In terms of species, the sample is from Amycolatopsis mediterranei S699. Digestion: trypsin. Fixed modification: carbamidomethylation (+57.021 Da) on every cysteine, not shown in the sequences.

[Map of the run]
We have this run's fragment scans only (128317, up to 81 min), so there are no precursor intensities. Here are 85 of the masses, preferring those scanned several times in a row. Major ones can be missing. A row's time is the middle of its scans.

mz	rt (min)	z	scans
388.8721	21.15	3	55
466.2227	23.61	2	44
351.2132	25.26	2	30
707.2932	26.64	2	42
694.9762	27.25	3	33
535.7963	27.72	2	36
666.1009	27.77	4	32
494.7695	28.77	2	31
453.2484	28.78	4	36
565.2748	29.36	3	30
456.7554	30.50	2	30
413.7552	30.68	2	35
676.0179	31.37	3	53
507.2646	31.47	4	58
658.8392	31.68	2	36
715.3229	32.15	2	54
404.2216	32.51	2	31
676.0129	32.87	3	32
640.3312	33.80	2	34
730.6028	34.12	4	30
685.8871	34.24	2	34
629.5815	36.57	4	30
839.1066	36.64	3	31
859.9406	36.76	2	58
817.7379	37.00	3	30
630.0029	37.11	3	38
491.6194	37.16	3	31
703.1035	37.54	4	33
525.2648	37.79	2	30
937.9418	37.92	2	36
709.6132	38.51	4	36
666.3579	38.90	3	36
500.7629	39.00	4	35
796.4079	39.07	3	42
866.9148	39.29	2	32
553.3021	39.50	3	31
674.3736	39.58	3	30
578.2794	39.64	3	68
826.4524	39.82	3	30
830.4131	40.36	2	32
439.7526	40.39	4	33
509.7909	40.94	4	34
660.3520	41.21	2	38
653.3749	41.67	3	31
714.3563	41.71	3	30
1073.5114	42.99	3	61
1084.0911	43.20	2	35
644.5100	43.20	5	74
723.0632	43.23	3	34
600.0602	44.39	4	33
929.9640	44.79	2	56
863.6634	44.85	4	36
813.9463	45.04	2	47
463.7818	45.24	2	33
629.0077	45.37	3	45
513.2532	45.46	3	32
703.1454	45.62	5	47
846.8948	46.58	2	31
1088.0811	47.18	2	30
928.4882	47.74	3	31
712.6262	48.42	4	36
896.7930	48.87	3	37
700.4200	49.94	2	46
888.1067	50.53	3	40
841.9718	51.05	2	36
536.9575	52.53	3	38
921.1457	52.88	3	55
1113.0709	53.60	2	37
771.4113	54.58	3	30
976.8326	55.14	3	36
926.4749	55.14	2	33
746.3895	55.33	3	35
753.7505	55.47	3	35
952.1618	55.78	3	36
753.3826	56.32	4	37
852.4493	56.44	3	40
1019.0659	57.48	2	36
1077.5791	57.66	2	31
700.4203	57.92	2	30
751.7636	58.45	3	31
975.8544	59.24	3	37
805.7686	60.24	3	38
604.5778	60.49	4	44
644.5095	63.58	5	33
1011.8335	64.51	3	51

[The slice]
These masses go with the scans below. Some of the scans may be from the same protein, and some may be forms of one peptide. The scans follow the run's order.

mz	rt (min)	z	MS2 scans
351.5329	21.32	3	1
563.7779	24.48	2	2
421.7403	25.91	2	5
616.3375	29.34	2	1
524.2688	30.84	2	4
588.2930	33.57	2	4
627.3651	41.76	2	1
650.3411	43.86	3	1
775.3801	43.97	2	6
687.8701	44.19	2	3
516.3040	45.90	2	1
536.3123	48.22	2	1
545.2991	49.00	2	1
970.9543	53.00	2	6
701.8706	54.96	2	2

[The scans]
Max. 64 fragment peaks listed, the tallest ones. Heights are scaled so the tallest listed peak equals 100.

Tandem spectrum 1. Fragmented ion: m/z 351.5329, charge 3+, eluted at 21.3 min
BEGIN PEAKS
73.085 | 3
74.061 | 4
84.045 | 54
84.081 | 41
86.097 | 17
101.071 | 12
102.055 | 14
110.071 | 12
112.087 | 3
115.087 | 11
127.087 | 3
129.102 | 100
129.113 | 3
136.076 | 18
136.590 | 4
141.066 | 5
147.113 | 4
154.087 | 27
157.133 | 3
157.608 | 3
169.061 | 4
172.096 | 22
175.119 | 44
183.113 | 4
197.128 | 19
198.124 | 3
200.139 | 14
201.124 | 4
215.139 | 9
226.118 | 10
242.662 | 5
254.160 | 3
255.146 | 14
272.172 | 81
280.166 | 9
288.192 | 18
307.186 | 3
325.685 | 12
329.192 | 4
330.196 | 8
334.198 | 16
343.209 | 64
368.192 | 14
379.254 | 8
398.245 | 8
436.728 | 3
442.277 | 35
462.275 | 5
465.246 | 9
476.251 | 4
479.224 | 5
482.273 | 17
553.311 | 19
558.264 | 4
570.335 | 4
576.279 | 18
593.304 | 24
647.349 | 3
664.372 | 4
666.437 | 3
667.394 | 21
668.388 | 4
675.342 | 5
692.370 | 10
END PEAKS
What each peak is: 175.119 -> y1, 272.172 -> y2, 136.590 -> y2 2+, 343.209 -> y3, 442.277 -> y4, 570.335 -> y5, 667.394 -> y6, 334.198 -> y6 2+, 398.245 -> y7 2+, 462.275 -> y9 2+, 254.160 -> y2-H2O, 255.146 -> y2-NH3, 553.311 -> y5-NH3, 325.685 -> y6-NH3 2+, 169.061 -> b2-H2O, 368.192 -> b4-H2O, 465.246 -> b5-H2O, 593.304 -> b6-H2O, 692.370 -> b7-H2O, 102.055 -> a1, 198.124 -> int(PQ-CO), 200.139 -> int(AK), 226.118 -> int(PQ), 84.045 -> imm. E-H2O, 84.081 -> imm. K-NH3, 101.071 -> imm. Q, 112.087 -> imm. R-NH3, 129.113 -> imm. R
Plausible peptides: {"EGAKPQVAPR": 0.99}
Source protein: Phage tail assembly-like protein (RAM_00915, A0A9R0NQC1)

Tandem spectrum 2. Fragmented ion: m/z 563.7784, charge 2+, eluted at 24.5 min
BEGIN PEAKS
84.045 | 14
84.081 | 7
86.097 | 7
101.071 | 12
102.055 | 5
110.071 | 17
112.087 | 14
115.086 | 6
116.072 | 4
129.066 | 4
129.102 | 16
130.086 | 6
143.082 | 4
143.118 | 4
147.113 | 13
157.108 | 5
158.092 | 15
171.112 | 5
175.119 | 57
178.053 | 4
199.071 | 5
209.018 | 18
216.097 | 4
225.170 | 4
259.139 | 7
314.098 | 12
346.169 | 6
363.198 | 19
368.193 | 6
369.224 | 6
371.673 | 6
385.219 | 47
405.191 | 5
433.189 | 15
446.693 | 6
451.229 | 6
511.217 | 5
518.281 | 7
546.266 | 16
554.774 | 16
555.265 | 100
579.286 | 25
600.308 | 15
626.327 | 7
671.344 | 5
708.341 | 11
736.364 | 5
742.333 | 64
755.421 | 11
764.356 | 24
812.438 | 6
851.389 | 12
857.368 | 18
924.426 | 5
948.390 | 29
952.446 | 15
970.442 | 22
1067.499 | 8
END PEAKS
What each peak is: 175.119 -> y1, 363.198 -> y3, 742.333 -> y6, 371.673 -> y6 2+, 857.368 -> y7, 970.442 -> y8, 385.219 -> b3, 764.356 -> b6, 851.389 -> b7, 952.446 -> b8, 157.108 -> y1-H2O, 158.092 -> y1-NH3, 259.139 -> y2-NH3, 346.169 -> y3-NH3, 368.193 -> b3-NH3, 736.364 -> a6, 554.774 -> precursor-H2O 2+, 555.265 -> precursor-NH3 2+, 84.045 -> imm. E-H2O, 86.097 -> imm. L/I, 102.055 -> imm. E, 112.087 -> imm. R-NH3
Plausible peptides: {"RLDYSESTR": 0.99}
Source protein: TetR family transcriptional regulator (RAM_11015, A0A9R0U7J8)

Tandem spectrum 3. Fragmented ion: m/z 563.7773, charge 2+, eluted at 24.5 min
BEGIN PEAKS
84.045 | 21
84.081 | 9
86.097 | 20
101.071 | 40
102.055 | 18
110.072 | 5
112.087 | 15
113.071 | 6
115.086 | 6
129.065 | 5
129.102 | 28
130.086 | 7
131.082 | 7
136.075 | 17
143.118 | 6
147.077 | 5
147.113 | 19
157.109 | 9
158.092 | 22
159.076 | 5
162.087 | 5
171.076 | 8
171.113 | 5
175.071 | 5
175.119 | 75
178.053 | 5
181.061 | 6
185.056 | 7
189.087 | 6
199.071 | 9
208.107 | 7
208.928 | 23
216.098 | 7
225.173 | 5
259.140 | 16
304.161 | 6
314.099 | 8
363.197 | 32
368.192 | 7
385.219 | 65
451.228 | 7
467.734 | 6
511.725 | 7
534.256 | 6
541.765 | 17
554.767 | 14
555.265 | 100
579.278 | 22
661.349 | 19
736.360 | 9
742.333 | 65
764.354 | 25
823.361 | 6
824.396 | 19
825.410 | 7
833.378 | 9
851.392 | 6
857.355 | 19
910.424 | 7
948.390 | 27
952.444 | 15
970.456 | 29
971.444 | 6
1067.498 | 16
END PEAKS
Same precursor as scan 2 and at about the same time. Recurring here: scan 2's b6, b7, b8, y1, y3, y6, y7 and y8.
What each peak is: 175.119 -> y1, 363.197 -> y3, 579.278 -> y5, 742.333 -> y6, 857.355 -> y7, 970.456 -> y8, 385.219 -> b3, 764.354 -> b6, 851.392 -> b7, 952.444 -> b8, 157.109 -> y1-H2O, 158.092 -> y1-NH3, 259.140 -> y2-NH3, 368.192 -> b3-NH3, 833.378 -> b7-H2O, 736.360 -> a6, 554.767 -> precursor-H2O 2+, 555.265 -> precursor-NH3 2+, 171.076 -> int(ST-H2O), 189.087 -> int(ST), 84.045 -> imm. E-H2O, 86.097 -> imm. L/I, 102.055 -> imm. E, 112.087 -> imm. R-NH3, 136.075 -> imm. Y
Plausible peptides: {"RLDYSESTR": 0.99}
Source protein: TetR family transcriptional regulator (RAM_11015, A0A9R0U7J8)

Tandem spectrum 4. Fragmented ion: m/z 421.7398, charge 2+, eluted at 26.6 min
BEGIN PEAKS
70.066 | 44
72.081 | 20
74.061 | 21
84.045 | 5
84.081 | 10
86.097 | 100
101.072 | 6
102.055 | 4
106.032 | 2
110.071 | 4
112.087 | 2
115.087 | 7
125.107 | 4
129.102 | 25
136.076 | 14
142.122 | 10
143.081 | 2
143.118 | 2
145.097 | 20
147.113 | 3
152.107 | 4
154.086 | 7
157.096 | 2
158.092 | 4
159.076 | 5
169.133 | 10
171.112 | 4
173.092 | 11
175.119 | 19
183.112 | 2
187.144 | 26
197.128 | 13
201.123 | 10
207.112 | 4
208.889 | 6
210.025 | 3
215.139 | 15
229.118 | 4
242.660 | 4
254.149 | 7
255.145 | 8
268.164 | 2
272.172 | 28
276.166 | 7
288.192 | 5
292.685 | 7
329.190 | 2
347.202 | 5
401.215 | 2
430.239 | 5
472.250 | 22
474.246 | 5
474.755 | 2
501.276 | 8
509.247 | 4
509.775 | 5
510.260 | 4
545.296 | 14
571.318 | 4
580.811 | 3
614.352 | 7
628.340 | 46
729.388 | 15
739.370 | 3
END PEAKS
What each peak is: 175.119 -> y1, 272.172 -> y2, 401.215 -> y3, 472.250 -> y4, 628.340 -> y6, 729.388 -> y7, 215.139 -> b2, 158.092 -> y1-NH3, 255.145 -> y2-NH3, 197.128 -> b2-H2O, 254.149 -> b3-H2O, 187.144 -> a2, 129.102 -> int(GV-CO), 143.118 -> int(VA-CO), 157.096 -> int(GV), 159.076 -> int(TG), 171.112 -> int(VA), 70.066 -> imm. P, 72.081 -> imm. V, 74.061 -> imm. T, 84.045 -> imm. E-H2O, 86.097 -> imm. L/I, 102.055 -> imm. E, 112.087 -> imm. R-NH3
Plausible peptides: {"LTGVAEPR": 0.99}
Source protein: Oxidoreductase (RAM_20735, A0A9R0NXT8)

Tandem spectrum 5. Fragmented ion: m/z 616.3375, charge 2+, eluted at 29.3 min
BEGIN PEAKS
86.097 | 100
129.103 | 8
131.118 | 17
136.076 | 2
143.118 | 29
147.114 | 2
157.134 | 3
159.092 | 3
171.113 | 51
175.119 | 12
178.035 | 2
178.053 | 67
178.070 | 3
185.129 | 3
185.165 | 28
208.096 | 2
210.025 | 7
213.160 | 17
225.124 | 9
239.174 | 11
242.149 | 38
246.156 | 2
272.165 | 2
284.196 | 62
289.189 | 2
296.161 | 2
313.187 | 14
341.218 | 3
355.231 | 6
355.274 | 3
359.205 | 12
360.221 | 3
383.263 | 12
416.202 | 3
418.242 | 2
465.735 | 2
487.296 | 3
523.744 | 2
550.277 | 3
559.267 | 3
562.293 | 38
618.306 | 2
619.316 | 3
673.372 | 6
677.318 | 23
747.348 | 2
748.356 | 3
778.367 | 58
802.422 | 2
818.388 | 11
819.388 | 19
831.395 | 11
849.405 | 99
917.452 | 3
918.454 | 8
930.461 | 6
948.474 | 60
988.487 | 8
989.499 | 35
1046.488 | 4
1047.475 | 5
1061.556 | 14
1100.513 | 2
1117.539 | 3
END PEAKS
What each peak is: 175.119 -> y1, 246.156 -> y2, 418.242 -> y4, 562.293 -> y6, 677.318 -> y7, 778.367 -> y8, 849.405 -> y9, 948.474 -> y10, 1061.556 -> y11, 171.113 -> b2, 284.196 -> b3, 383.263 -> b4, 831.395 -> y9-H2O, 416.202 -> y9-H2O 2+, 930.461 -> y10-H2O, 465.735 -> y10-H2O 2+, 143.118 -> a2, 185.165 -> int(VI-CO), 213.160 -> int(VI), 86.097 -> imm. L/I
Plausible peptides: {"AVIVATDGSTAAR": 0.99}
Source protein: Oxidoreductase (RAM_20735, A0A9R0NXT8)
Another precursor seems to contribute: LQAVAEEEAAAK/2 at m/z 615.32, with 147.114 -> y1, 242.149 -> b2, 289.189 -> y3, 313.187 -> b3, 360.221 -> y4, 618.306 -> y6, 747.348 -> y7, 818.388 -> y8, 917.452 -> y9, 988.487 -> y10

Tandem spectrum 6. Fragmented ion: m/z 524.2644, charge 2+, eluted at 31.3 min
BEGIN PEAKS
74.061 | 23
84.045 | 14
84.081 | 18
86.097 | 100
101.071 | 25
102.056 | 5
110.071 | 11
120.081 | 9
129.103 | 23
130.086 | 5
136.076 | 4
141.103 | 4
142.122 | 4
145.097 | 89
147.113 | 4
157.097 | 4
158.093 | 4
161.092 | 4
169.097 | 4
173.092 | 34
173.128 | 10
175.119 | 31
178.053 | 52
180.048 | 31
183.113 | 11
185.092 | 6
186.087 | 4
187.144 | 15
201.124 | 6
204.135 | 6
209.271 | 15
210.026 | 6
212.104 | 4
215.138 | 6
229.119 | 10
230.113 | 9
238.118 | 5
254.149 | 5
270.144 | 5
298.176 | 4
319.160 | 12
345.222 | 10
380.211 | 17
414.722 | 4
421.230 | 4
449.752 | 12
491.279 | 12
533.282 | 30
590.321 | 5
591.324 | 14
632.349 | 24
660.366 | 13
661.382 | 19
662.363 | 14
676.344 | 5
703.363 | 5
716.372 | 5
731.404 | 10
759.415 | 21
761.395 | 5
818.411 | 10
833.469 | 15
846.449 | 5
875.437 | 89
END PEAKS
What each peak is: 175.119 -> y1, 533.282 -> y4, 632.349 -> y5, 761.395 -> y6, 818.411 -> y7, 875.437 -> y8, 173.092 -> b2, 230.113 -> b3, 158.093 -> y1-NH3, 212.104 -> b3-H2O, 74.061 -> a1, 145.097 -> a2, 186.087 -> int(AGG), 84.045 -> imm. E-H2O, 102.056 -> imm. E
Plausible peptides: {"TAGGEVWTAR": 0.99}
Source protein: Oxidoreductase (RAM_20735, A0A9R0NXT8)

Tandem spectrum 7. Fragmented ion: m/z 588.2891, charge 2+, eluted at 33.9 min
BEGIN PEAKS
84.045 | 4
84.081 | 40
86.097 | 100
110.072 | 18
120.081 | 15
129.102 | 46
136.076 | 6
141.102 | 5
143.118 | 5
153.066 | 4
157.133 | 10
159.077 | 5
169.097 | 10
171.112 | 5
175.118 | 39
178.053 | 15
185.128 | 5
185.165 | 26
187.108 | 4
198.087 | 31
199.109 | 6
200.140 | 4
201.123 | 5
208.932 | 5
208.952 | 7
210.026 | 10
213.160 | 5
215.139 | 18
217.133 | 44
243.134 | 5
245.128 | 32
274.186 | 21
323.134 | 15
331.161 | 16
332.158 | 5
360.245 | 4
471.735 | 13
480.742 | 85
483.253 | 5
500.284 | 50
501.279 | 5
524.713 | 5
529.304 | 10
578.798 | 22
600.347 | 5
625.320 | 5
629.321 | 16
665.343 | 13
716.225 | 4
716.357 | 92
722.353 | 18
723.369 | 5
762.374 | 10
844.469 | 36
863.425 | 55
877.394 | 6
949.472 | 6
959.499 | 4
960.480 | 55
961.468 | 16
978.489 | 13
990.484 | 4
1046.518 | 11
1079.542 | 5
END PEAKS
What each peak is: 175.118 -> y1, 274.186 -> y2, 500.284 -> y4, 629.321 -> y5, 716.357 -> y6, 863.425 -> y7, 960.480 -> y8, 480.742 -> y8 2+, 483.253 -> y4-NH3, 471.735 -> y8-H2O 2+, 198.087 -> b3-H2O, 141.102 -> int(AP-CO), 159.077 -> int(SA), 169.097 -> int(AP), 217.133 -> int(PF-CO), 245.128 -> int(PF), 332.158 -> int(PFS), 84.045 -> imm. E-H2O, 120.081 -> imm. F
Plausible peptides: {"GSAPFSEPEVR": 0.99}
Source protein: Metallocarboxypeptidase of M14 family protein (RAM_17070, A0A9R0NWH7)

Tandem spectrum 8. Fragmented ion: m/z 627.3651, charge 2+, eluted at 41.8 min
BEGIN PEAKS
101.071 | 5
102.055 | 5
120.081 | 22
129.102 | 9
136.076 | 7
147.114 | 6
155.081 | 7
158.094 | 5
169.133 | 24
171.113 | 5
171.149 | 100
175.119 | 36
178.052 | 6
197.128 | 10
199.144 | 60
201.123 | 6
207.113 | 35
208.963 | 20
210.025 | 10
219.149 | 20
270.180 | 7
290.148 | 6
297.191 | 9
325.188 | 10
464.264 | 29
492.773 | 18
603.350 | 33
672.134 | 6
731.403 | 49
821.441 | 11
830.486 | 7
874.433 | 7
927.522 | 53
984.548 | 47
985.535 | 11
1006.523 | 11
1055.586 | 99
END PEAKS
What each peak is: 175.119 -> y1, 290.148 -> y2, 603.350 -> y5, 731.403 -> y6, 830.486 -> y7, 927.522 -> y8, 464.264 -> y8 2+, 984.548 -> y9, 492.773 -> y9 2+, 1055.586 -> y10, 199.144 -> b2, 270.180 -> b3, 158.094 -> y1-NH3, 171.149 -> a2, 155.081 -> int(GP), 169.133 -> int(PV-CO), 171.113 -> int(VA), 197.128 -> int(PV), 201.123 -> int(SI), 325.188 -> int(PVQ), 101.071 -> imm. Q
Plausible peptides: {"VVAGPVQSIIDR": 0.99}
Source protein: Oxidoreductase (RAM_20735, A0A9R0NXT8)

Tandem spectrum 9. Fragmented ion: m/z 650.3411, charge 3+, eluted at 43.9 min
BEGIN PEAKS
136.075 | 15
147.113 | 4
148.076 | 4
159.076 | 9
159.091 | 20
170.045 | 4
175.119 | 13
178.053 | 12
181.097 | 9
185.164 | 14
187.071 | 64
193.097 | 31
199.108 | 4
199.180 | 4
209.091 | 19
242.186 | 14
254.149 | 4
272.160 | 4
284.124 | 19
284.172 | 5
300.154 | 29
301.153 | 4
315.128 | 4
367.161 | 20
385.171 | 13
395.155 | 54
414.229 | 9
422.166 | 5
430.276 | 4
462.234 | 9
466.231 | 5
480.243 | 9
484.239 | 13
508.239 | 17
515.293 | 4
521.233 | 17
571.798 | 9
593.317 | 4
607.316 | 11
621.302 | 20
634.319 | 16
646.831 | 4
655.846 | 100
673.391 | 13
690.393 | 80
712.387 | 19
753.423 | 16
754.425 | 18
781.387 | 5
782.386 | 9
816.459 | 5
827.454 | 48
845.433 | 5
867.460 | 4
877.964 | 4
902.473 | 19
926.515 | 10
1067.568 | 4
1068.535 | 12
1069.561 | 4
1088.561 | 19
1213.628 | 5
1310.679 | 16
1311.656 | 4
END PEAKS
What each peak is: 175.119 -> y1, 430.276 -> y4, 690.393 -> y6, 827.454 -> y7, 414.229 -> y7 2+, 926.515 -> y8, 571.798 -> y10 2+, 1213.628 -> y11, 607.316 -> y11 2+, 1310.679 -> y12, 655.846 -> y12 2+, 712.387 -> y13 2+, 284.124 -> b3, 209.091 -> b2-H2O, 395.155 -> b4-H2O, 508.239 -> b5-H2O, 199.108 -> a2, 159.076 -> int(GE-CO), 187.071 -> int(GE), 300.154 -> int(GEL), 385.171 -> int(PADT), 484.239 -> int(PADTV), 621.302 -> int(PADTVH), 136.075 -> imm. Y
Plausible peptides: {"EPGELLPADTVHPYLAAR": 0.99}
Source protein: Phage tail assembly-like protein (RAM_00915, A0A9R0NQC1)

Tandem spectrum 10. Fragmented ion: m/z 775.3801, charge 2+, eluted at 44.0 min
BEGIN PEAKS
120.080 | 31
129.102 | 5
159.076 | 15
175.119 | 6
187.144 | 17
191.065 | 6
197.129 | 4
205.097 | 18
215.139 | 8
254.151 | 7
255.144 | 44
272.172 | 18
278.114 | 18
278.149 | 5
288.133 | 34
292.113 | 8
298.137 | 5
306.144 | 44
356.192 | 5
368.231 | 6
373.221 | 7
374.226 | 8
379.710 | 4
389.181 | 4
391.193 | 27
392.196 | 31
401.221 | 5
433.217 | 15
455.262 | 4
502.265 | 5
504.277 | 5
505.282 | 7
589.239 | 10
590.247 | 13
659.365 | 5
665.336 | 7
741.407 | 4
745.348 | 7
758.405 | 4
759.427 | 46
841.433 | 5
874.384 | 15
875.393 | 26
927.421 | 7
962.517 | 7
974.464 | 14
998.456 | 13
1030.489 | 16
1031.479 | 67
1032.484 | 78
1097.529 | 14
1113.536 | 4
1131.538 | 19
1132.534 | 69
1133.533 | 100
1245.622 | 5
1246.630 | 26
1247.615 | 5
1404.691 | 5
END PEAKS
What each peak is: none
Plausible peptides: unassigned

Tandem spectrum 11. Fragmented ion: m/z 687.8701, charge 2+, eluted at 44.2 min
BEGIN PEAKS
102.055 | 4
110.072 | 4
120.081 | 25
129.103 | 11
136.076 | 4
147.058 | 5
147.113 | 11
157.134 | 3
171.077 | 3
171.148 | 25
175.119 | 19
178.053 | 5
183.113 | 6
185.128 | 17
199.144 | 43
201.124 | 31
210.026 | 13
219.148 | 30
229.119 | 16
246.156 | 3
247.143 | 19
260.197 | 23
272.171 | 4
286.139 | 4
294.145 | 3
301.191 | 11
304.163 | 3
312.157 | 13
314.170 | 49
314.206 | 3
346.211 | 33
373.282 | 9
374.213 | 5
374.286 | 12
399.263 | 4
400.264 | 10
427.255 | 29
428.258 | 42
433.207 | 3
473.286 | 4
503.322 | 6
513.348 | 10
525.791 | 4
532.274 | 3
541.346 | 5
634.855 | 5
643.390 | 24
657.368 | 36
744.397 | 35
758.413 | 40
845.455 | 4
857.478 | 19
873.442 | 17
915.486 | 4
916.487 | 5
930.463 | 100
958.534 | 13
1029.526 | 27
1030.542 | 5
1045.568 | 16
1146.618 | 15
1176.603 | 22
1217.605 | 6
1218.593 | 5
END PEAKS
What each peak is: 175.119 -> y1, 246.156 -> y2, 374.213 -> y3, 473.286 -> y4, 643.390 -> y6, 758.413 -> y7, 857.478 -> y8, 958.534 -> y9, 1045.568 -> y10, 1146.618 -> y11, 229.119 -> b2, 312.157 -> b3-H2O, 102.055 -> a1, 201.124 -> a2, 286.139 -> int(DGL)
Plausible peptides: {"EVTSTVDGLVQAR": 0.90}
Source protein: Metallocarboxypeptidase of M14 family protein (RAM_17070, A0A9R0NWH7)
Another precursor seems to contribute: VVFVGESPSAQVR/2 at m/z 687.87, with 199.144 -> b2, 346.211 -> b3, 657.368 -> y6, 744.397 -> y7, 873.442 -> y8, 930.463 -> y9, 1176.603 -> y11

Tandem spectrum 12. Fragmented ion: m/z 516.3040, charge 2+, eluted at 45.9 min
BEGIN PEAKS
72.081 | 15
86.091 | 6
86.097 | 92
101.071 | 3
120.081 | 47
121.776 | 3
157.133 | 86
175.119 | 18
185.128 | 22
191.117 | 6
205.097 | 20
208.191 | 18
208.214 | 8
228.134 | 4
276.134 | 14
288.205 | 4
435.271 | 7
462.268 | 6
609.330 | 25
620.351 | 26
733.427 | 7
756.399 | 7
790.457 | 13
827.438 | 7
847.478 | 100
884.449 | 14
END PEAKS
What each peak is: 175.119 -> y1, 288.205 -> y2, 435.271 -> y3, 620.351 -> y5, 733.427 -> y6, 790.457 -> y7, 847.478 -> y8, 185.128 -> b2, 157.133 -> a2, 228.134 -> int(LN), 86.097 -> imm. L/I, 120.081 -> imm. F
Plausible peptides: {"ALGGLNAFIR": 0.99}
Source protein: TetR family transcriptional regulator (RAM_11015, A0A9R0U7J8)
Another precursor seems to contribute: FGAFFSVTR/2 at m/z 516.27, with 205.097 -> b2, 276.134 -> b3, 462.268 -> y4, 756.399 -> y6, 827.438 -> y7

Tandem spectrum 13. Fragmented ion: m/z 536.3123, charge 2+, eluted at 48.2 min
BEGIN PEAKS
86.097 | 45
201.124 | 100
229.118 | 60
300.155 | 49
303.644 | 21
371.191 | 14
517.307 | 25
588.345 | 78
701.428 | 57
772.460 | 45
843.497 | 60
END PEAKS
What each peak is: 517.307 -> y5, 588.345 -> y6, 701.428 -> y7, 772.460 -> y8, 843.497 -> y9, 229.118 -> b2, 300.155 -> b3, 371.191 -> b4, 201.124 -> a2, 86.097 -> imm. L/I
Plausible peptides: {"DLAALAALSAR": 0.99}
Source protein: Oxidoreductase (RAM_20735, A0A9R0NXT8)

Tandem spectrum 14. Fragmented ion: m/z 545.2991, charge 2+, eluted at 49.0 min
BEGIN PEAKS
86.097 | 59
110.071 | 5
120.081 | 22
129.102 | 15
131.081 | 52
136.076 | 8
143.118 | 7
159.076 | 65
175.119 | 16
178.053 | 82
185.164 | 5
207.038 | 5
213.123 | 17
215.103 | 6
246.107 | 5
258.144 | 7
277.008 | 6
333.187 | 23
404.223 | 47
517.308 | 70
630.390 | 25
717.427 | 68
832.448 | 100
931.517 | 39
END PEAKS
What each peak is: 175.119 -> y1, 333.187 -> y3, 404.223 -> y4, 517.308 -> y5, 630.390 -> y6, 717.427 -> y7, 832.448 -> y8, 931.517 -> y9, 159.076 -> b2, 258.144 -> b3, 131.081 -> a2, 215.103 -> int(VD), 86.097 -> imm. L/I
Plausible peptides: {"SAVDSLLASAR": 0.99}
Source protein: Rhodanese-like protein (RAM_08175, A0A9R0U735)

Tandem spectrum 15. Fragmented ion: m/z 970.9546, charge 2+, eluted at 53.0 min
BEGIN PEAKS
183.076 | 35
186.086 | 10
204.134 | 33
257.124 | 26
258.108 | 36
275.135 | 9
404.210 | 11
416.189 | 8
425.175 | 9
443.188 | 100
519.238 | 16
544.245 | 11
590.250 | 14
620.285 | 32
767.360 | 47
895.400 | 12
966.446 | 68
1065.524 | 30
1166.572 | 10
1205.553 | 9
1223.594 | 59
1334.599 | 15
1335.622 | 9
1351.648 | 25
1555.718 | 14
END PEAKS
What each peak is: none
Plausible peptides: unassigned

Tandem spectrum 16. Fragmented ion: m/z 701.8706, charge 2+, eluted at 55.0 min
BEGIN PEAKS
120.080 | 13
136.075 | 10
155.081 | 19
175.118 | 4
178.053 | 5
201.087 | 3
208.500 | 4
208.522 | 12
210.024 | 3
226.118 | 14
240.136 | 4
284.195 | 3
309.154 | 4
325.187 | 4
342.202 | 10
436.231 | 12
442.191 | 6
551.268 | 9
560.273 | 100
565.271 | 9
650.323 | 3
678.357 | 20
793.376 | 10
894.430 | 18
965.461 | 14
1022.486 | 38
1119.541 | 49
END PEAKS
What each peak is: 175.118 -> y1, 436.231 -> y4, 565.271 -> y5, 678.357 -> y6, 793.376 -> y7, 894.430 -> y8, 965.461 -> y9, 1022.486 -> y10, 1119.541 -> y11, 560.273 -> y11 2+, 284.195 -> b3, 551.268 -> y11-H2O 2+, 155.081 -> int(PG), 226.118 -> int(PGA), 325.187 -> int(GLPG), 442.191 -> int(PGATD), 120.080 -> imm. F
Plausible peptides: {"LGLPGATDLEGGFR": 0.99}
Source protein: Rhodanese-like protein (RAM_08175, A0A9R0U735)

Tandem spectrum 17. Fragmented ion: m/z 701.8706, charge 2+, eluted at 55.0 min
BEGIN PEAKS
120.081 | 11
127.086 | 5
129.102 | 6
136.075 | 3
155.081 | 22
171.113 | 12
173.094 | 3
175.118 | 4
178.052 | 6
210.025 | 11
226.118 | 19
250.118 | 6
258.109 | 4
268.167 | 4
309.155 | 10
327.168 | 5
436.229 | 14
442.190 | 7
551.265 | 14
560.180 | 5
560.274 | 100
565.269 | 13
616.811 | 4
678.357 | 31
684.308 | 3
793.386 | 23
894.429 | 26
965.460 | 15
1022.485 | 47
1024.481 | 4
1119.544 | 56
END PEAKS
Same precursor as scan 16 and at about the same time. Shared peaks include that scan's y5, y6, y7, y8, y9, y10, y11 and y11 2+.
What each peak is: 175.118 -> y1, 436.229 -> y4, 565.269 -> y5, 678.357 -> y6, 793.386 -> y7, 894.429 -> y8, 965.460 -> y9, 1022.485 -> y10, 1119.544 -> y11, 560.274 -> y11 2+, 616.811 -> y12 2+, 171.113 -> b2, 551.265 -> y11-H2O 2+, 127.086 -> int(PG-CO), 155.081 -> int(PG), 226.118 -> int(PGA), 268.167 -> int(GLP), 327.168 -> int(PGAT), 442.190 -> int(PGATD), 120.081 -> imm. F
Plausible peptides: {"LGLPGATDLEGGFR": 0.99}
Source protein: Rhodanese-like protein (RAM_08175, A0A9R0U735)

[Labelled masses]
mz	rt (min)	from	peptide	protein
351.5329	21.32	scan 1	EGAKPQVAPR	Phage tail assembly-like protein (A0A9R0NQC1)
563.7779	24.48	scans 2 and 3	RLDYSESTR	TetR family transcriptional regulator (A0A9R0U7J8)
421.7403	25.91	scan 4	LTGVAEPR	Oxidoreductase (A0A9R0NXT8)
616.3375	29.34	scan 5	AVIVATDGSTAAR	Oxidoreductase (A0A9R0NXT8)
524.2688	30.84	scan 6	TAGGEVWTAR	Oxidoreductase (A0A9R0NXT8)
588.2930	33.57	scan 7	GSAPFSEPEVR	Metallocarboxypeptidase of M14 family protein (A0A9R0NWH7)
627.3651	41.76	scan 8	VVAGPVQSIIDR	Oxidoreductase (A0A9R0NXT8)
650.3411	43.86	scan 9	EPGELLPADTVHPYLAAR	Phage tail assembly-like protein (A0A9R0NQC1)
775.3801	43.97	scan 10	no label	-
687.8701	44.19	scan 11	EVTSTVDGLVQAR	Metallocarboxypeptidase of M14 family protein (A0A9R0NWH7)
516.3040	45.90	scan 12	ALGGLNAFIR	TetR family transcriptional regulator (A0A9R0U7J8)
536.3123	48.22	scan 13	DLAALAALSAR	Oxidoreductase (A0A9R0NXT8)
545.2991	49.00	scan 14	SAVDSLLASAR	Rhodanese-like protein (A0A9R0U735)
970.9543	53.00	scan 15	no label	-
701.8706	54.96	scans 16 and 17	LGLPGATDLEGGFR	Rhodanese-like protein (A0A9R0U735)

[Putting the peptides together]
- Scans 1 and 9: 2 peptides of Phage tail assembly-like protein (RAM_00915, A0A9R0NQC1). These scans cover residues 12-21 and 131-148 of its 206 residues.
- Scans 2, 3 and 12: 2 peptides of TetR family transcriptional regulator (RAM_11015, A0A9R0U7J8). These scans cover residues 5-13 and 88-97 of its 203 residues.
- Scans 4, 5, 6, 8 and 13: 5 peptides of Oxidoreductase (RAM_20735, A0A9R0NXT8). These scans cover residues 121-143 and 237-267 of its 415 residues.
- Scans 7 and 11: 2 peptides of Metallocarboxypeptidase of M14 family protein (RAM_17070, A0A9R0NWH7). These scans cover residues 53-65 and 423-433 of its 822 residues.
- Scans 14, 16 and 17: 2 peptides of Rhodanese-like protein (RAM_08175, A0A9R0U735). These scans cover residues 2-12 and 100-113 of its 131 residues.